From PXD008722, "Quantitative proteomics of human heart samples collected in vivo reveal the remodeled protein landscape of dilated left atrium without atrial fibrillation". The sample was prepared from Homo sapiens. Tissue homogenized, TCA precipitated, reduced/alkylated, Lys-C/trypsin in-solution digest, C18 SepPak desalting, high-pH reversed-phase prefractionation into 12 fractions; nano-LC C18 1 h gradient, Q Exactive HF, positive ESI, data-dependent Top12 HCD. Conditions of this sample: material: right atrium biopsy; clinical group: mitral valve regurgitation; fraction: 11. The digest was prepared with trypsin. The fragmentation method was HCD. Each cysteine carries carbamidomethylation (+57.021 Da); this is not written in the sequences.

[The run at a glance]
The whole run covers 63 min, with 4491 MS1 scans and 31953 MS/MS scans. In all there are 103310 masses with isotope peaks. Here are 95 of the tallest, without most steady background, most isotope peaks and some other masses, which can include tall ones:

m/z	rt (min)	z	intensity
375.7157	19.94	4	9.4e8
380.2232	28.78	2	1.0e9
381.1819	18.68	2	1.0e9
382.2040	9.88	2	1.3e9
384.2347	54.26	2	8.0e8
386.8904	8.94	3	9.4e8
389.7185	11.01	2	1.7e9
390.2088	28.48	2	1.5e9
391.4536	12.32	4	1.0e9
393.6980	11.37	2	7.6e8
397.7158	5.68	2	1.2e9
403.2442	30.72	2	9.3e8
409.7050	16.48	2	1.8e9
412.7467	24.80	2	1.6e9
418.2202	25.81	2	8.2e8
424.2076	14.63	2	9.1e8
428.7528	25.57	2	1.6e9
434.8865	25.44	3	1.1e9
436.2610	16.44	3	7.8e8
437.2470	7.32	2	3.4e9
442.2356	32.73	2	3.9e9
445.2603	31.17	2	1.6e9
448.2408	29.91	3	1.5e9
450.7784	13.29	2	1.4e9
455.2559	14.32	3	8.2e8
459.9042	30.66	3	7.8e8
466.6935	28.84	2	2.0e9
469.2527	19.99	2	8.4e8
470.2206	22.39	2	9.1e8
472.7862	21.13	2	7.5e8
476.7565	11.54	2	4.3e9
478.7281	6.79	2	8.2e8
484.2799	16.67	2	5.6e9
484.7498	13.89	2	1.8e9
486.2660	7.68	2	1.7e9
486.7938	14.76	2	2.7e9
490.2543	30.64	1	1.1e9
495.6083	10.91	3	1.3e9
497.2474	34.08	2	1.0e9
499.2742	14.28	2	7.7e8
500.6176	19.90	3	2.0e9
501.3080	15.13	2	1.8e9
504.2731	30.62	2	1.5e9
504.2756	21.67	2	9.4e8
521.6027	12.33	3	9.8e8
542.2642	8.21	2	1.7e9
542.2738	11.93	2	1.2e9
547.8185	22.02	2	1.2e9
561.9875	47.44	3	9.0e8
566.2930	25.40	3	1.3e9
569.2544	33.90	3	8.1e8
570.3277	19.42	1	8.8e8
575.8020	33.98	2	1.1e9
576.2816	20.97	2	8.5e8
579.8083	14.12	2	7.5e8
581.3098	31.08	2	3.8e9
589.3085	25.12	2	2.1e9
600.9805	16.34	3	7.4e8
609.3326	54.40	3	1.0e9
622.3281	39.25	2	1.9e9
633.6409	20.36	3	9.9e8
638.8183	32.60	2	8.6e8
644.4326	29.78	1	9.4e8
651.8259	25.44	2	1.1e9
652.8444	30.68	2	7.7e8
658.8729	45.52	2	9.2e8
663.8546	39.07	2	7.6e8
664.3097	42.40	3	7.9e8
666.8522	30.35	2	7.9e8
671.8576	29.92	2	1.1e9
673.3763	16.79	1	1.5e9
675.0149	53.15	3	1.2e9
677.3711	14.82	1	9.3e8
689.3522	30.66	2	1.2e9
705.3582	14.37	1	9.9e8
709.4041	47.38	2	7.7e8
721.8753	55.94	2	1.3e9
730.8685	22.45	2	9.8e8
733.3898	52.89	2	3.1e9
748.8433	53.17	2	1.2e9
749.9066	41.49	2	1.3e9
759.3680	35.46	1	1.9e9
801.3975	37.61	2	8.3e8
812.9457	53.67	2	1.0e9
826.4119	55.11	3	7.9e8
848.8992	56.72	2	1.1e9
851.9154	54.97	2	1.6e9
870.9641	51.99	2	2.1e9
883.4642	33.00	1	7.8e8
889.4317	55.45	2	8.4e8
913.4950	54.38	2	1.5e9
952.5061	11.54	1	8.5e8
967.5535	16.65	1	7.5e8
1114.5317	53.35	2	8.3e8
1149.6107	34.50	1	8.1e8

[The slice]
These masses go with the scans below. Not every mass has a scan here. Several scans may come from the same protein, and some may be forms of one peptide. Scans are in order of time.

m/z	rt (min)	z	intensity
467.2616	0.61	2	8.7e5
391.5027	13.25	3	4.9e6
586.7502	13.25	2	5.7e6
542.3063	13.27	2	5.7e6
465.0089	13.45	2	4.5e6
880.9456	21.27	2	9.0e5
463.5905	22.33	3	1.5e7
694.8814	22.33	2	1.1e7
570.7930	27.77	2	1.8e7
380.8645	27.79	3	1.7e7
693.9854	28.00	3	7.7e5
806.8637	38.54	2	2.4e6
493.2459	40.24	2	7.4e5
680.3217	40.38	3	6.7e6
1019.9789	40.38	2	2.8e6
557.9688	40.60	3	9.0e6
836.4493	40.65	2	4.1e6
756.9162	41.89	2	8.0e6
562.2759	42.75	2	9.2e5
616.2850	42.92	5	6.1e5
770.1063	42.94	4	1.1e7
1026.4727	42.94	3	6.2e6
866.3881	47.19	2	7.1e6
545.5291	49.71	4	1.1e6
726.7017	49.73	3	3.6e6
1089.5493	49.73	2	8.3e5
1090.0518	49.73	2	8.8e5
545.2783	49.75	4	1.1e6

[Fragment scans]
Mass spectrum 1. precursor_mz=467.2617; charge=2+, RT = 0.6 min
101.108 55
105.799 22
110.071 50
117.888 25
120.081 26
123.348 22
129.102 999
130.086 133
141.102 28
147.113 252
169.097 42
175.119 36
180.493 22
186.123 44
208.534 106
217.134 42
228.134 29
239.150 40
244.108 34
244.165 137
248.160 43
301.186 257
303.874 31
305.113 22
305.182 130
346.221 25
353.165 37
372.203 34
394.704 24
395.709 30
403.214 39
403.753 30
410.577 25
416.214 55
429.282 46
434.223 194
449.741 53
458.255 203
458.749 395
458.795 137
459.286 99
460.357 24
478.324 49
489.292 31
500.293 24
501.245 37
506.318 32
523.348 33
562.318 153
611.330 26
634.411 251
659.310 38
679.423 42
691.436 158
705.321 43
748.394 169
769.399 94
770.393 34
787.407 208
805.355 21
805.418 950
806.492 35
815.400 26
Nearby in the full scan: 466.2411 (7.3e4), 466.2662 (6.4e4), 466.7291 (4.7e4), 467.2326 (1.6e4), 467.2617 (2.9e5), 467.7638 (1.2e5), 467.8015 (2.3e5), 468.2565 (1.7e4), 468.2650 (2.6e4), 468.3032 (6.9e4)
Fragment ions:
147.113	y1
248.160	y2
305.182	y3
434.223	y4
562.318	y5
748.394	y6
805.418	y7
403.214	y7++
186.123	b2
372.203	b3
500.293	b4
787.407	b7
129.102	y1-H2O
130.086	y1-NH3
416.214	y4-H2O
394.704	y7-NH3++
169.097	b2-NH3
611.330	b5-H2O
769.399	b7-H2O
101.108	a1
458.255	p-H2O++
458.749	p-NH3++
244.108	int. GW
501.245	int. GWKE
Assignment: KGWKEGTK
Confidence: 99%
Another precursor seems to contribute: VRHIKGPK [z=2] - y2 244.165, y3 301.186, y4 429.282, b4 506.318, b5 634.411, y6 679.423, b6 691.436

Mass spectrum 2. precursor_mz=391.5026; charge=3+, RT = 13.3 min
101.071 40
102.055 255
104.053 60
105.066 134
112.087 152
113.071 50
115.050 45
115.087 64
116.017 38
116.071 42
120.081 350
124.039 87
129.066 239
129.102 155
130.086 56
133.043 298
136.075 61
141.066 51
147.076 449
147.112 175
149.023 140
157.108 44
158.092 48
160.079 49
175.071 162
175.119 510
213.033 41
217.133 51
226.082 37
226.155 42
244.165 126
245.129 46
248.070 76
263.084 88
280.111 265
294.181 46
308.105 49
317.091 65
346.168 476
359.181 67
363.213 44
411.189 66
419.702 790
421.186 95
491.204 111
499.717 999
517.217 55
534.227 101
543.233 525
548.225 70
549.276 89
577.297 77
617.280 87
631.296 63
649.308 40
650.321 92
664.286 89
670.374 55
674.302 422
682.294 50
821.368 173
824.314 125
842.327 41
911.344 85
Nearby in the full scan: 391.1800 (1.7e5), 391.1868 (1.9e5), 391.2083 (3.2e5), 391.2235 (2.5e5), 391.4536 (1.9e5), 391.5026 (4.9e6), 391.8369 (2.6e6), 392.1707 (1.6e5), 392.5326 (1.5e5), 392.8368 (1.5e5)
Fragment ions:
175.119	y1
421.186	y3
346.168	y6++
419.702	y7++
499.717	y8++
543.233	y9++
175.071	b2
157.108	y1-H2O
158.092	y1-NH3
617.280	y5-NH3
674.302	y6-NH3
821.368	y7-NH3
411.189	y7-NH3++
491.204	y8-NH3++
534.227	y9-H2O++
317.091	b3-H2O
147.076	a2
115.050	int. GG
248.070	int. SC
280.111	int. CF-CO
308.105	int. CF
104.053	immonium M
112.087	immonium R-NH3
120.081	immonium F
133.043	immonium C(cam)
Assignment: SSCFGGRMDR
Confidence: 99%

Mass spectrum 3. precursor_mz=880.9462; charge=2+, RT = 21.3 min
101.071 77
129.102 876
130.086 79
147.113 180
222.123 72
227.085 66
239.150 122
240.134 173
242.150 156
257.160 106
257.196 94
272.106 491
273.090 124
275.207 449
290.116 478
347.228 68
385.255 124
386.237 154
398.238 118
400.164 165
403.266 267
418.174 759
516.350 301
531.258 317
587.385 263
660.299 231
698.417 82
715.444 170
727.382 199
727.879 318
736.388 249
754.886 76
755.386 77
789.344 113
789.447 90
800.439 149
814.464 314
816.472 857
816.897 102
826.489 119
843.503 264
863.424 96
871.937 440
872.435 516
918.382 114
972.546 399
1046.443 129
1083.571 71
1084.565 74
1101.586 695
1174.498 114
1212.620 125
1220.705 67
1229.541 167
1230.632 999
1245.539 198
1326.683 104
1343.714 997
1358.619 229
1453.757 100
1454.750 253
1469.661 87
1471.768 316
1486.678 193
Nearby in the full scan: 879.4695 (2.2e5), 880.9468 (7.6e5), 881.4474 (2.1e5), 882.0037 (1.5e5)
Fragment ions: no assignments
Assignment: unknown

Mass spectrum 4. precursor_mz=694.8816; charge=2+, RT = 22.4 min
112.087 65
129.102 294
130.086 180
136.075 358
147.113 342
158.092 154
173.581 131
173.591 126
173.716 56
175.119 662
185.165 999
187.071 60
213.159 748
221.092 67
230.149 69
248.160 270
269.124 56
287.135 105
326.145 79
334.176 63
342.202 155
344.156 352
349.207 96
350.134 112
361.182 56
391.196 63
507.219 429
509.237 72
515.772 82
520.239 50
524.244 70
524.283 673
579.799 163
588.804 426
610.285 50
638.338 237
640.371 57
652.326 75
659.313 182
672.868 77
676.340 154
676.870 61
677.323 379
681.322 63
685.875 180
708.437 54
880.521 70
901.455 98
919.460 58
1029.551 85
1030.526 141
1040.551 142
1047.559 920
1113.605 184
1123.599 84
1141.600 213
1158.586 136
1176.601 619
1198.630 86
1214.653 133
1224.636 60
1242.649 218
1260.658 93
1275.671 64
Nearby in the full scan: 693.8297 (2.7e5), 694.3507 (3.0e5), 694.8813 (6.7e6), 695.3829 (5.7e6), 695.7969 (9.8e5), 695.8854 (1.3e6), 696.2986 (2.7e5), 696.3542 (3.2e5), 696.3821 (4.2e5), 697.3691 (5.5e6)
Fragment ions:
147.113	y1
248.160	y2
349.207	y3
509.237	y4
610.285	y5
681.322	y6
1047.559	y9
524.283	y9++
1176.601	y10
588.804	y10++
1275.671	y11
638.338	y11++
213.159	b2
342.202	b3
708.437	b6
880.521	b8
1040.551	b9
1141.600	b10
1242.649	b11
129.102	y1-H2O
130.086	y1-NH3
230.149	y2-H2O
1029.551	y9-H2O
1030.526	y9-NH3
515.772	y9-NH3++
1158.586	y10-H2O
579.799	y10-H2O++
1123.599	b10-H2O
1224.636	b11-H2O
185.165	a2
1113.605	a10
1214.653	a11
685.875	p-H2O++
112.087	immonium R-NH3
Assignment: LVEPLRATCTTK
Confidence: 99%

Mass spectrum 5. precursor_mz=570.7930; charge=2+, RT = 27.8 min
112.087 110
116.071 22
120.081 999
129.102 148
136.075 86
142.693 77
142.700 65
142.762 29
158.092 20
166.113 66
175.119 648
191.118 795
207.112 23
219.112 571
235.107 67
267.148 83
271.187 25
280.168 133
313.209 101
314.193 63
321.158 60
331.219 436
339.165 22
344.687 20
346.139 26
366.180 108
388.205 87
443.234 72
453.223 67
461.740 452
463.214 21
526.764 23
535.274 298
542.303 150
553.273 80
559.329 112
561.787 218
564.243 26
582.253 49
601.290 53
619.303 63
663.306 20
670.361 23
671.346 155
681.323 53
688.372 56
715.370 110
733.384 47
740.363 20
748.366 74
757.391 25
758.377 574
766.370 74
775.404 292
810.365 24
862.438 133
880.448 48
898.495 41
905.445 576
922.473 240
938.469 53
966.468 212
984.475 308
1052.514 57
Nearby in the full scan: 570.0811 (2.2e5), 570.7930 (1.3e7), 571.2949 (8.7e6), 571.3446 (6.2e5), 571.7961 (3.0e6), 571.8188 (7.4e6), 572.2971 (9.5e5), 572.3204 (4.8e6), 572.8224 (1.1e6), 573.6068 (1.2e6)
Fragment ions:
175.119	y1
331.219	y2
559.329	y4
280.168	y4++
688.372	y5
344.687	y5++
775.404	y6
388.205	y6++
922.473	y7
461.740	y7++
535.274	y8++
219.112	b2
366.180	b3
582.253	b5
681.323	b6
810.365	b7
966.468	b8
158.092	y1-NH3
313.209	y2-H2O
314.193	y2-NH3
443.234	y3-NH3
542.303	y4-NH3
670.361	y5-H2O
671.346	y5-NH3
757.391	y6-H2O
758.377	y6-NH3
905.445	y7-NH3
453.223	y7-NH3++
1052.514	y8-NH3
526.764	y8-NH3++
564.243	b5-H2O
663.306	b6-H2O
191.118	a2
938.469	a8
561.787	p-H2O++
207.112	int. FS-CO
235.107	int. FS
463.214	int. FSEV
112.087	immonium R-NH3
120.081	immonium F
Assignment: AFFSEVERR
Confidence: 99%

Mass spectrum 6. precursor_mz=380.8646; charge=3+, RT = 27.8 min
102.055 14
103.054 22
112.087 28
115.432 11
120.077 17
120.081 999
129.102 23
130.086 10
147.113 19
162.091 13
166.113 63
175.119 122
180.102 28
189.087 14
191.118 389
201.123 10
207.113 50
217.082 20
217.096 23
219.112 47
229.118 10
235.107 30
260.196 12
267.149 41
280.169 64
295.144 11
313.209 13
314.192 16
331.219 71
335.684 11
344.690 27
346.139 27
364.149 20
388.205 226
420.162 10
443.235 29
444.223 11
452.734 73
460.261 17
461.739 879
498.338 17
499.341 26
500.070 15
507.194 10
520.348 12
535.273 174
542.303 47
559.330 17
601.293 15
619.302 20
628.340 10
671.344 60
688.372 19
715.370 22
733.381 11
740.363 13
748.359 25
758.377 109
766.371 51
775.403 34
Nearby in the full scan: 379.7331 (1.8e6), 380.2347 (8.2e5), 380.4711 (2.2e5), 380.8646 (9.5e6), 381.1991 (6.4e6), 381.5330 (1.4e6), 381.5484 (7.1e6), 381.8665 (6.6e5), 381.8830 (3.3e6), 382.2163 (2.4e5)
Same neutral mass as scan 5, in a different charge state and at about the same time. Recurring here: that scan's y4, y4++, y5, y5++, y6, y6++, y7++ and y8++.
Fragment ions:
175.119	y1
331.219	y2
166.113	y2++
460.261	y3
559.330	y4
280.169	y4++
688.372	y5
344.690	y5++
775.403	y6
388.205	y6++
461.739	y7++
535.273	y8++
219.112	b2
313.209	y2-H2O
314.192	y2-NH3
443.235	y3-NH3
542.303	y4-NH3
671.344	y5-NH3
335.684	y5-H2O++
758.377	y6-NH3
452.734	y7-H2O++
191.118	a2
189.087	int. SE-CO
201.123	int. EV-CO
207.113	int. FS-CO
217.082	int. SE
217.096	int. FS-H2O
229.118	int. EV
235.107	int. FS
267.149	int. FF-CO
295.144	int. FF
346.139	int. FSE-H2O
364.149	int. FSE
102.055	immonium E
112.087	immonium R-NH3
120.081	immonium F
Assignment: AFFSEVERR
Confidence: 99%

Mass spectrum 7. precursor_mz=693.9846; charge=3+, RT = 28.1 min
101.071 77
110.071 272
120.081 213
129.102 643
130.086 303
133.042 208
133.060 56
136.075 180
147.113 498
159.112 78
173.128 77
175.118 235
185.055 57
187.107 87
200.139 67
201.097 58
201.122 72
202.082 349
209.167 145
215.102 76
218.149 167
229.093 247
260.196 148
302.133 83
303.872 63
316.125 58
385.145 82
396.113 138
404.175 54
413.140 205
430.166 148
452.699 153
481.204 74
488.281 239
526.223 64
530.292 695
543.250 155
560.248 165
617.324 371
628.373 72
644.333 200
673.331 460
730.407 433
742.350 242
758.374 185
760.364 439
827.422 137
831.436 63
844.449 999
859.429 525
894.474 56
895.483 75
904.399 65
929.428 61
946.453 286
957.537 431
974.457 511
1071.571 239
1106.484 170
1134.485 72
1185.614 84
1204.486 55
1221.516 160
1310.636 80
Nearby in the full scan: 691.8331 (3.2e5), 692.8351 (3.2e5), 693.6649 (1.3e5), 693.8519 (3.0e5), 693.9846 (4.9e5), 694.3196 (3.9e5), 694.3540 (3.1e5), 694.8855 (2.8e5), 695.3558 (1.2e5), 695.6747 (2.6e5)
Fragment ions: no assignments
Assignment: no reliable match

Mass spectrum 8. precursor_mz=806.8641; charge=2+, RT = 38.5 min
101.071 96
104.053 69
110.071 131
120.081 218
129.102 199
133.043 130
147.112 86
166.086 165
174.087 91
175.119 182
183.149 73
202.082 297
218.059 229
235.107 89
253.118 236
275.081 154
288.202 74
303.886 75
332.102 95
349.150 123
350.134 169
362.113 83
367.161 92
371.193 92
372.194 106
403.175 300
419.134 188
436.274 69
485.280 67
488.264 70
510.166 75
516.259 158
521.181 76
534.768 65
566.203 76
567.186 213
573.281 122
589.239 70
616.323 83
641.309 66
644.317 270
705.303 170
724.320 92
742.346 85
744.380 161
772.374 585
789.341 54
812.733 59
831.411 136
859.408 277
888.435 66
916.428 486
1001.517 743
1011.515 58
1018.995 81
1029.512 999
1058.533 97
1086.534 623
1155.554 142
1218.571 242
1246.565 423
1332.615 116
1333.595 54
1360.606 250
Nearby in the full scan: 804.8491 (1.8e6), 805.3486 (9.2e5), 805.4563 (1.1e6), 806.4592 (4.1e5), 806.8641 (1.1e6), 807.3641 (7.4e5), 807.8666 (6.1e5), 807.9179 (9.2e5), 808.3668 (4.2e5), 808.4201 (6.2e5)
Fragment ions:
166.086	y1
253.118	y2
367.161	y3
403.175	b3
516.259	b4
573.281	b5
644.317	b6
772.374	b7
859.408	b8
916.428	b9
1029.512	b10
1086.534	b11
1246.565	b12
1360.606	b13
724.320	b14++
235.107	y2-H2O
349.150	y3-H2O
350.134	y3-NH3
510.166	y4-NH3
566.203	y5-H2O
567.186	y5-NH3
534.768	b11-H2O++
488.264	a4
616.323	a6
744.380	a7
831.411	a8
888.435	a9
1001.517	a10
1058.533	a11
1218.571	a12
1332.615	a13
174.087	int. NS-CO
202.082	int. NS
218.059	int. GC
275.081	int. CN
332.102	int. GCN
362.113	int. CNS
419.134	int. GCNS
101.071	immonium Q
104.053	immonium M
120.081	immonium F
133.043	immonium C(cam)
Assignment: MDRIGAQSGLGCNSF
Confidence: 99%

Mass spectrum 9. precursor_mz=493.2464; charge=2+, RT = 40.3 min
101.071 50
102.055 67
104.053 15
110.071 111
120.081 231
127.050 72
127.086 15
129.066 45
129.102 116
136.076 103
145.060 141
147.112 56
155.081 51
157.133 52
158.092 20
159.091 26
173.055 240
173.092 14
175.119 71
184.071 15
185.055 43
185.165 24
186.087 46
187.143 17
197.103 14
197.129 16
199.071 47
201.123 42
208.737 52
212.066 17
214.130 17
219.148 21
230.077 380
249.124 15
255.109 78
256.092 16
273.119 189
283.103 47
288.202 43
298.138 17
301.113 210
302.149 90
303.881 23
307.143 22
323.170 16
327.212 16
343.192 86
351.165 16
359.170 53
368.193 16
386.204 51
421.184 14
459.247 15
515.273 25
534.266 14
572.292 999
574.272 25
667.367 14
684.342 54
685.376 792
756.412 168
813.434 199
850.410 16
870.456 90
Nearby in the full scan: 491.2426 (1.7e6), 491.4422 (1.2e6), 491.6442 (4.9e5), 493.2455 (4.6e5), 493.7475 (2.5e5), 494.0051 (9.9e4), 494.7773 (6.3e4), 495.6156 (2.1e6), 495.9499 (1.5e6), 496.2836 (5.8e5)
Fragment ions:
302.149	y2
359.170	y3
515.273	y4
572.292	y5
685.376	y6
343.192	y6++
756.412	y7
813.434	y8
870.456	y9
173.055	b2
230.077	b3
301.113	b4
684.342	b8
212.066	b3-H2O
283.103	b4-H2O
145.060	a2
273.119	a4
101.071	int. GA-CO
127.086	int. GP-CO
129.066	int. GA
155.081	int. GP
186.087	int. GGA
214.130	int. GR
327.212	int. LGR
159.091	immonium W
Assignment: DGGALGRGPW
Confidence: 99%

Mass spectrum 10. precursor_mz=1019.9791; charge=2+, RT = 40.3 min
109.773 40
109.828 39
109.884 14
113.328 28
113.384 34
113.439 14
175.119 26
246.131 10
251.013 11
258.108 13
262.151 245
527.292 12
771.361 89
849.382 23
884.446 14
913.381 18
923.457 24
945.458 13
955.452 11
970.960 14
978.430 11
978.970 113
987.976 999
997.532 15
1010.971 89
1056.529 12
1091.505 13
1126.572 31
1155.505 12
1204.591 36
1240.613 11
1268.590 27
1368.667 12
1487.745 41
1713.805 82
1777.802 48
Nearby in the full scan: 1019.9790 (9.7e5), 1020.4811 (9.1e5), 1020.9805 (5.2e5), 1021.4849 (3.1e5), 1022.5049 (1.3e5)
Fragment ions:
175.119	y1
262.151	y2
913.381	y7
1155.505	y9
1268.590	y10
955.452	y15++
258.108	b2
527.292	b4
771.361	b6
884.446	b7
997.532	b8
1126.572	b9
1240.613	b10
1368.667	b11
1777.802	b14
849.382	y7-CH4SO
978.430	y8-CH4SO
1091.505	y9-CH4SO
1204.591	y10-CH4SO
923.457	y15-CH4SO++
1713.805	b14-CH4SO
987.976	p-CH4SO++
1010.971	p-H2O++
Assignment: EQIREDILENQFM(ox)DSR
Confidence: 99%

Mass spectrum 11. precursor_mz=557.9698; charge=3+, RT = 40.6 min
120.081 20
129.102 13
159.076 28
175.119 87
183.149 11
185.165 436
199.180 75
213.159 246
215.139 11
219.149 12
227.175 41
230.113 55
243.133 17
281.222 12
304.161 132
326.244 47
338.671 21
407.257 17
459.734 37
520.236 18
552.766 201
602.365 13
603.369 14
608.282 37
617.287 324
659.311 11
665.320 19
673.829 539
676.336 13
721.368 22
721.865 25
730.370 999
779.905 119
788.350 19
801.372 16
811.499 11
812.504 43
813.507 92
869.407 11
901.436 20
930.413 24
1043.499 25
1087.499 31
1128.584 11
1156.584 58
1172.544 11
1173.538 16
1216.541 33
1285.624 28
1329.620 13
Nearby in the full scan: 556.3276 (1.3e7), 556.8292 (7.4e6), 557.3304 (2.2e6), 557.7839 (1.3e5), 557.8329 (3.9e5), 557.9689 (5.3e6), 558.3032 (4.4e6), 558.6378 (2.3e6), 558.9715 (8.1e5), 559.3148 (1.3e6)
Fragment ions:
175.119	y1
304.161	y2
520.236	y4
676.336	y5
338.671	y5++
459.734	y7++
552.766	y9++
617.287	y10++
673.829	y11++
730.370	y12++
779.905	y13++
213.159	b2
326.244	b3
659.311	y5-NH3
788.350	y6-NH3
901.436	y7-NH3
1087.499	y9-NH3
1216.541	y10-NH3
608.282	y10-H2O++
1329.620	y11-NH3
665.320	y11-NH3++
721.368	y12-H2O++
721.865	y12-NH3++
185.165	a2
199.180	int. IL-CO
215.139	int. LE-CO
227.175	int. IL
243.133	int. LE
Assignment: LVILEGELERSEER
Confidence: 99%

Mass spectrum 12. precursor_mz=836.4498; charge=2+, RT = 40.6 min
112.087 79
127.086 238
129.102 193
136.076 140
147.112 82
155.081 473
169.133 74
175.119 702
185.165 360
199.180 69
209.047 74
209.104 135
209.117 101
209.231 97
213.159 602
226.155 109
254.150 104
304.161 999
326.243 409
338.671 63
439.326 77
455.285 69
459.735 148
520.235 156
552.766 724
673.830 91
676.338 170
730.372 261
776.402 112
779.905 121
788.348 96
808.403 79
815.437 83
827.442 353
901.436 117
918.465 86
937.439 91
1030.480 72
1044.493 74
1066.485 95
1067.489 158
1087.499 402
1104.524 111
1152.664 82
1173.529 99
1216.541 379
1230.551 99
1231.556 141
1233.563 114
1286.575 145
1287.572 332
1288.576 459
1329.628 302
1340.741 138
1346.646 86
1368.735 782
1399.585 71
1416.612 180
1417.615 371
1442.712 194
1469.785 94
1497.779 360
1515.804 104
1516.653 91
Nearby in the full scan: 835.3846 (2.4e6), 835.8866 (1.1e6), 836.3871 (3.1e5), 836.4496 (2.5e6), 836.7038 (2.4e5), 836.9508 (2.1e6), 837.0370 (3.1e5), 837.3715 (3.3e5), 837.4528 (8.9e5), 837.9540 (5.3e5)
Same neutral mass as scan 11, at another charge and at about the same time. Shared peaks include that scan's y2, y4, y5, y7++, y9++, y11++, y12++ and y13++.
Fragment ions:
175.119	y1
304.161	y2
520.235	y4
676.338	y5
918.465	y7
459.735	y7++
1104.524	y9
552.766	y9++
1233.563	y10
1346.646	y11
673.830	y11++
730.372	y12++
779.905	y13++
213.159	b2
326.243	b3
439.326	b4
1152.664	b10
1368.735	b12
1497.779	b13
788.348	y6-NH3
901.436	y7-NH3
1030.480	y8-NH3
1087.499	y9-NH3
1216.541	y10-NH3
1329.628	y11-NH3
1442.712	y12-NH3
185.165	a2
1340.741	a12
1469.785	a13
827.442	p-H2O++
455.285	int. VILE
112.087	immonium R-NH3
Assignment: LVILEGELERSEER
Confidence: 99%

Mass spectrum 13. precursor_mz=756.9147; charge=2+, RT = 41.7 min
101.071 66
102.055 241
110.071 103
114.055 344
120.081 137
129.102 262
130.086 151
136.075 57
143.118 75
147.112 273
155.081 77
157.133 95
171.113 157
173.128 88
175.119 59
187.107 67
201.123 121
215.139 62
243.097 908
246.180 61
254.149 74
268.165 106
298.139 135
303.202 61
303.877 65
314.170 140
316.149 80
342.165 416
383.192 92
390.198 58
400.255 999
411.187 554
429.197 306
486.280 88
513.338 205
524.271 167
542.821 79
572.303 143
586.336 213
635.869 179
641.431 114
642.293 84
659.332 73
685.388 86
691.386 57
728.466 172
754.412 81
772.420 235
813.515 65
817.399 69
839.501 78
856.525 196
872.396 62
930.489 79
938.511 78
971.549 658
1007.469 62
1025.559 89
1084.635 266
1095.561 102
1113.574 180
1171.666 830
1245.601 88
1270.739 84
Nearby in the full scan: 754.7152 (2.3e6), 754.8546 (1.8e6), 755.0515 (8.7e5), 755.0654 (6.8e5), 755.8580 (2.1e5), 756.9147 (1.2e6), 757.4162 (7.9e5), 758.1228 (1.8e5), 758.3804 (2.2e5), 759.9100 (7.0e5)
Fragment ions:
147.112	y1
246.180	y2
303.202	y3
400.255	y4
513.338	y5
641.431	y6
728.466	y7
856.525	y8
971.549	y9
486.280	y9++
1084.635	y10
542.821	y10++
1171.666	y11
586.336	y11++
1270.739	y12
635.869	y12++
114.055	b1
243.097	b2
342.165	b3
429.197	b4
872.396	b8
1113.574	b10
129.102	y1-H2O
130.086	y1-NH3
839.501	y8-NH3
691.386	y13-H2O++
411.187	b4-H2O
524.271	b5-H2O
1095.561	b10-H2O
314.170	a3
155.081	int. PG
173.128	int. SI-CO
187.107	int. VS
201.123	int. SI
254.149	int. PGV
268.165	int. LPG
298.139	int. EVS-H2O
316.149	int. EVS
101.071	immonium Q
102.055	immonium E
Assignment: (ac)-AEVSIDQSKLPGVK
Confidence: 99%

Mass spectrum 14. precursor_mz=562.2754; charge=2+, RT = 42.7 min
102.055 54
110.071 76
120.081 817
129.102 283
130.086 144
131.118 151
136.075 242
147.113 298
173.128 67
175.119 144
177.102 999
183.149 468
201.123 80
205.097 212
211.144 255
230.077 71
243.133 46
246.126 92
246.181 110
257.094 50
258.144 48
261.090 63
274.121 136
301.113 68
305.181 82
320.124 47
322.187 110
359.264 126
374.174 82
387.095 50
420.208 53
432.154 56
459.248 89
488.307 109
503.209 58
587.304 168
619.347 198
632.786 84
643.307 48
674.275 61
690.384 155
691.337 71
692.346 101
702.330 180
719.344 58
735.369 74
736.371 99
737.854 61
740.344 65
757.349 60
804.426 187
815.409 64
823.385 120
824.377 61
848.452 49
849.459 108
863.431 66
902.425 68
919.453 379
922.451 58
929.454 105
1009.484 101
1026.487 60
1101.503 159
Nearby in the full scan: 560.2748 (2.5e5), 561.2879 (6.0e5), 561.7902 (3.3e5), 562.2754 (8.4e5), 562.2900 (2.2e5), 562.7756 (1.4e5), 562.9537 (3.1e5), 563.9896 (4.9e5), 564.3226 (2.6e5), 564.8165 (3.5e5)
Fragment ions:
147.113	y1
246.181	y2
359.264	y3
488.307	y4
619.347	y5
690.384	y6
804.426	y7
919.453	y8
205.097	b2
320.124	b3
129.102	y1-H2O
130.086	y1-NH3
902.425	y8-NH3
177.102	a2
230.077	int. DN
243.133	int. EL
261.090	int. ME
301.113	int. DNA
374.174	int. MEL
432.154	int. DNAM
102.055	immonium E
120.081	immonium F
Assignment: GFDNAMELVK
Confidence: 99%

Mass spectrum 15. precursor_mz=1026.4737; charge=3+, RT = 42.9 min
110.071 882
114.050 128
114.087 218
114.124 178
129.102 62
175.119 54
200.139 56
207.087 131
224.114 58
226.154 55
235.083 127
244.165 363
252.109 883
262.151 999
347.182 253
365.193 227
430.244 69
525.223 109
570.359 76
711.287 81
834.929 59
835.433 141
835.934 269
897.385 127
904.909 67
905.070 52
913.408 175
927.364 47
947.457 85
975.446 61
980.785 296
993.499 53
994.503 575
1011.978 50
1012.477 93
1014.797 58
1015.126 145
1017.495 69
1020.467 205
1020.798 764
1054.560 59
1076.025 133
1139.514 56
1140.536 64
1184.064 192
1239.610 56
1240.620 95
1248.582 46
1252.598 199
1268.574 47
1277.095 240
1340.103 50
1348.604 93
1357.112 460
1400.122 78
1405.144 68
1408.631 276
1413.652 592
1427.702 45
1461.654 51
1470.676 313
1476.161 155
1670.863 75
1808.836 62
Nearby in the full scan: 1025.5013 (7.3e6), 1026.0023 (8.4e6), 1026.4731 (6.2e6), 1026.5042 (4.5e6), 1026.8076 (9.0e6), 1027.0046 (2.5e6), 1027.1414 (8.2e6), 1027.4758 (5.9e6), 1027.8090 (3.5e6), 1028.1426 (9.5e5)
Fragment ions:
175.119	y1
262.151	y2
897.385	y7
1139.514	y9
1252.598	y10
947.457	y15++
1011.978	y16++
1076.025	y17++
1184.064	y19++
1248.582	y20++
1277.095	y21++
1357.112	y22++
905.070	y22+++
1413.652	y23++
1470.676	y24++
980.785	y24+++
252.109	b2
365.193	b3
525.223	b4
711.287	b6
927.364	b8
913.408	b15++
1408.631	b23++
1268.574	y21-NH3++
1348.604	y22-NH3++
1405.144	y23-NH3++
235.083	b2-NH3
347.182	b3-H2O
1017.495	b17-H2O++
1400.122	b23-NH3++
224.114	a2
1020.467	p-H2O+++
1020.798	p-NH3+++
110.071	immonium H
1012.477	y16++ iso1
Assignment: HNLCGESEKEQIREDILENQFMDSR
Confidence: 99%

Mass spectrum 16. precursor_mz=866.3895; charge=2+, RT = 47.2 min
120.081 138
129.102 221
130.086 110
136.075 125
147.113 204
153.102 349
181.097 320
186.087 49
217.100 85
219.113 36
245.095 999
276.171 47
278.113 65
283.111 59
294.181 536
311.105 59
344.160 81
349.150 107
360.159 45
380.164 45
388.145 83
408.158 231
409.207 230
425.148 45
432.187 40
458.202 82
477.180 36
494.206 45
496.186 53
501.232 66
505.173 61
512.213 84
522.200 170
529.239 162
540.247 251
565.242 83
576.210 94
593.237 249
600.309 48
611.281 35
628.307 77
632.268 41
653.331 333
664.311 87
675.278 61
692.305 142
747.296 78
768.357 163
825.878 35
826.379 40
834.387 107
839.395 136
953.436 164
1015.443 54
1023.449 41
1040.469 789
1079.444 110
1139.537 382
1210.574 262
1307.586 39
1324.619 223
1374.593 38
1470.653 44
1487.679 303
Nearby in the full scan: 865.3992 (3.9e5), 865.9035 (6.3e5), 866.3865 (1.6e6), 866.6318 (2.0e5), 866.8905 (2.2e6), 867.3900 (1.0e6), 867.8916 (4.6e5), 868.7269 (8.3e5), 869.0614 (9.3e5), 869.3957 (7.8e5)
Fragment ions:
147.113	y1
294.181	y2
409.207	y3
540.247	y4
653.331	y5
768.357	y6
839.395	y7
953.436	y8
1040.469	y9
1139.537	y10
1210.574	y11
1324.619	y12
1487.679	y13
245.095	b2
408.158	b3
522.200	b4
593.237	b5
692.305	b6
1079.444	b10
129.102	y1-H2O
130.086	y1-NH3
276.171	y2-H2O
1023.449	y9-NH3
1307.586	y12-NH3
1470.653	y13-NH3
181.097	b2-CH4SO
344.160	b3-CH4SO
458.202	b4-CH4SO
505.173	b4-NH3
529.239	b5-CH4SO
576.210	b5-NH3
628.307	b6-CH4SO
675.278	b6-NH3
1015.443	b10-CH4SO
1374.593	b13-CH4SO
217.100	a2
380.164	a3
494.206	a4
565.242	a5
664.311	a6
834.387	p-CH4SO++
186.087	int. NA
278.113	int. YN
283.111	int. M(ox)Y-CO
311.105	int. M(ox)Y
349.150	int. YNA
360.159	int. DLM
388.145	int. SNAD
425.148	int. M(ox)YN
496.186	int. M(ox)YNA
120.081	immonium F
136.075	immonium Y
Assignment: PM(ox)YNAVSNADLMDFK
Confidence: 90%
Alternative assignments: P(ox)MYNAVSNADLMDFK, 10%

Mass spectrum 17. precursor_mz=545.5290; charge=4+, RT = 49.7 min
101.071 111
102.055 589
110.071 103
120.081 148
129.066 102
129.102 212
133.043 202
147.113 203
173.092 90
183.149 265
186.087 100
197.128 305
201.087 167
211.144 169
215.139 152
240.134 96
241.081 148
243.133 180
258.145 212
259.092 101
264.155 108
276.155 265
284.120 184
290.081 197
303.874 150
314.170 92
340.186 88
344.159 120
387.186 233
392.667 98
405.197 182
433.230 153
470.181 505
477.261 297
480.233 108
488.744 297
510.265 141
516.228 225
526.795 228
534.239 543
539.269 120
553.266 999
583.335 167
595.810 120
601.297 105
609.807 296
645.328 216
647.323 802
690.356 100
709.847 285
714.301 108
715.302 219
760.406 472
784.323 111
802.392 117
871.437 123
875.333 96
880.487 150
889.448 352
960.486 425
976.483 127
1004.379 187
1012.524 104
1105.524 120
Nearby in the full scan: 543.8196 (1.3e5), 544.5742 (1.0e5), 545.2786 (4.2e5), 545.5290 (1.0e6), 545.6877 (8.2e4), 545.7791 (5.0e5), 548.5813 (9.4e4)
Fragment ions:
147.113	y1
276.155	y2
405.197	y3
534.239	y4
647.323	y5
760.406	y6
889.448	y7
960.486	y8
690.356	b5
976.483	b8
488.744	b8++
1105.524	b9
553.266	b9++
609.807	b10++
645.328	b11++
709.847	b12++
129.102	y1-H2O
258.145	y2-H2O
387.186	y3-H2O
516.228	y4-H2O
871.437	y7-H2O
480.233	b8-NH3++
601.297	b10-NH3++
173.092	int. AE-CO
186.087	int. GQ
201.087	int. AE
215.139	int. EL-CO
241.081	int. EE-H2O
243.133	int. EL
259.092	int. EE
314.170	int. ELA
101.071	immonium Q
102.055	immonium E
120.081	immonium F
Assignment: KRFEETGQELAELLEEEK selected as M+1
Confidence: 99%

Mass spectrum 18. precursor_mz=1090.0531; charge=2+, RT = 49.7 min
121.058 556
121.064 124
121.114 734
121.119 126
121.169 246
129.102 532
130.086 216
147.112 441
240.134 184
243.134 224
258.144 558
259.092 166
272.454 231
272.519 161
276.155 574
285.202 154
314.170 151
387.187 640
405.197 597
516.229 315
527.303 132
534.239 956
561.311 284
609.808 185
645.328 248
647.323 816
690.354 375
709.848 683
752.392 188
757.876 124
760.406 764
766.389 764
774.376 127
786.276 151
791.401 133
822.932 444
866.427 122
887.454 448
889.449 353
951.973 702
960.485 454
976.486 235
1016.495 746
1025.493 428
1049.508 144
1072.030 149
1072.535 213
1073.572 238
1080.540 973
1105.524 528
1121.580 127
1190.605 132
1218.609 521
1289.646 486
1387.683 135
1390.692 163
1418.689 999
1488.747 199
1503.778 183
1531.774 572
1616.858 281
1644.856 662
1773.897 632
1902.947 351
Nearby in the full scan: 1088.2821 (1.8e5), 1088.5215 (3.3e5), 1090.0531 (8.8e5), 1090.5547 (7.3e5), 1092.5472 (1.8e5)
Fragment ions:
147.112	y1
276.155	y2
405.197	y3
534.239	y4
647.323	y5
760.406	y6
889.449	y7
960.485	y8
1073.572	y9
1387.683	y12
1488.747	y13
1025.493	y17++
285.202	b2
561.311	b4
690.354	b5
791.401	b6
976.486	b8
1105.524	b9
1218.609	b10
609.808	b10++
1289.646	b11
645.328	b11++
1418.689	b12
709.848	b12++
1531.774	b13
766.389	b13++
1644.856	b14
822.932	b14++
1773.897	b15
887.454	b15++
1902.947	b16
951.973	b16++
1016.495	b17++
129.102	y1-H2O
130.086	y1-NH3
258.144	y2-H2O
387.187	y3-H2O
516.229	y4-H2O
774.376	b6-NH3
757.876	b13-NH3++
1390.692	a12
1503.778	a13
1616.858	a14
1080.540	p-H2O++
243.134	int. EL
259.092	int. EE
314.170	int. ELA
Assignment: KRFEETGQELAELLEEEK selected as M+1
Confidence: 99%

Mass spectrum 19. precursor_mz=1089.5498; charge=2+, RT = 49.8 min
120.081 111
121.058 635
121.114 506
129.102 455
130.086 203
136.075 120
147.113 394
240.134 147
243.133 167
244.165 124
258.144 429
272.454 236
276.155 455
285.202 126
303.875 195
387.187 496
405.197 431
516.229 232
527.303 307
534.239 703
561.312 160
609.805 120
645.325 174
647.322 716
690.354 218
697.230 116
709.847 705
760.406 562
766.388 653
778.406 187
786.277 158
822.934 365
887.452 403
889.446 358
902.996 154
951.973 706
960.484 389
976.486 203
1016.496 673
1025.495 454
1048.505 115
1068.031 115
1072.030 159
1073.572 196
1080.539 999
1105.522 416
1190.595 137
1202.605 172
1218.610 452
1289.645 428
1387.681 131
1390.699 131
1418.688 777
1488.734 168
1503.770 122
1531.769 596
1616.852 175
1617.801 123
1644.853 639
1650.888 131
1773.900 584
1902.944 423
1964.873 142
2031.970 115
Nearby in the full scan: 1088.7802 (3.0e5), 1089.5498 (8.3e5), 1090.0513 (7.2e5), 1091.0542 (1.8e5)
Fragment ions:
147.113	y1
276.155	y2
405.197	y3
534.239	y4
647.322	y5
760.406	y6
889.446	y7
960.484	y8
1073.572	y9
1202.605	y10
1387.681	y12
1488.734	y13
1025.495	y17++
285.202	b2
561.312	b4
690.354	b5
976.486	b8
1105.522	b9
1218.610	b10
609.805	b10++
1289.645	b11
645.325	b11++
1418.688	b12
709.847	b12++
1531.769	b13
766.388	b13++
1644.853	b14
822.934	b14++
1773.900	b15
887.452	b15++
1902.944	b16
951.973	b16++
2031.970	b17
1016.496	b17++
129.102	y1-H2O
130.086	y1-NH3
258.144	y2-H2O
387.187	y3-H2O
516.229	y4-H2O
1390.699	a12
1503.770	a13
1616.852	a14
1080.539	p-H2O++
243.133	int. EL
120.081	immonium F
Assignment: KRFEETGQELAELLEEEK
Confidence: 99%

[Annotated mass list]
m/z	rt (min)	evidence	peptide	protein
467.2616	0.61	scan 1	KGWKEGTK	DNAJB1 (or a close relative)
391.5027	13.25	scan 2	SSCFGGRMDR	NPPA
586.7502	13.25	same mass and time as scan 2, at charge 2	SSCFGGRMDR	NPPA
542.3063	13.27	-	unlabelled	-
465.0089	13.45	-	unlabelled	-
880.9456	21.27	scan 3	unlabelled	-
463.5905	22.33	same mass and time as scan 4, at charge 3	LVEPLRATCTTK	CAND1
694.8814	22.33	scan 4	LVEPLRATCTTK	CAND1
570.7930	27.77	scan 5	AFFSEVERR	PA2G4
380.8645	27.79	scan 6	AFFSEVERR	PA2G4
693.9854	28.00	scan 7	unlabelled	-
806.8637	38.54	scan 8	MDRIGAQSGLGCNSF	NPPA
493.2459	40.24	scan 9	DGGALGRGPW	NPPA
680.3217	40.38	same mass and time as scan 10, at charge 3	EQIREDILENQFM(ox)DSR	GSTM2
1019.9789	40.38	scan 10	EQIREDILENQFM(ox)DSR	GSTM2
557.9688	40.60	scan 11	LVILEGELERSEER	TPM2
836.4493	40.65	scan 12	LVILEGELERSEER	TPM2
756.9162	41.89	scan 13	(ac)-AEVSIDQSKLPGVK	CCDC50
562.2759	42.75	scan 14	GFDNAMELVK	FGD4
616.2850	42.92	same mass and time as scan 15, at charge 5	HNLCGESEKEQIREDILENQFMDSR	GSTM2
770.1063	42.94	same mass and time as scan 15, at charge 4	HNLCGESEKEQIREDILENQFMDSR	GSTM2
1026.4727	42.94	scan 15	HNLCGESEKEQIREDILENQFMDSR	GSTM2
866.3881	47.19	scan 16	PM(ox)YNAVSNADLMDFK (site uncertain)	NPPA
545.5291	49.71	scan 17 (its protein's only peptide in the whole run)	KRFEETGQELAELLEEEK selected as M+1	ARL3 (rests on one peptide)
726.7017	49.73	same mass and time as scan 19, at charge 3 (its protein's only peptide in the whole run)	KRFEETGQELAELLEEEK	ARL3 (rests on one peptide)
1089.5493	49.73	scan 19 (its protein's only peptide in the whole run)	KRFEETGQELAELLEEEK	ARL3 (rests on one peptide)
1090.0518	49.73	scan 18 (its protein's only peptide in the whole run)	KRFEETGQELAELLEEEK selected as M+1	ARL3 (rests on one peptide)
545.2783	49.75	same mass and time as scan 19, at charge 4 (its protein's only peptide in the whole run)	KRFEETGQELAELLEEEK	ARL3 (rests on one peptide)

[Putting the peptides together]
- Scans 2, 8, 9 and 16: 4 peptides of Natriuretic peptides A (NPPA, P01160). These scans cover residues 27-41, 93-102 and 128-149 of its 151 residues.
- Scans 10 and 15: 2 peptides of Glutathione S-transferase Mu 2 (GSTM2, P28161). These scans cover residues 84-108 of its 218 residues.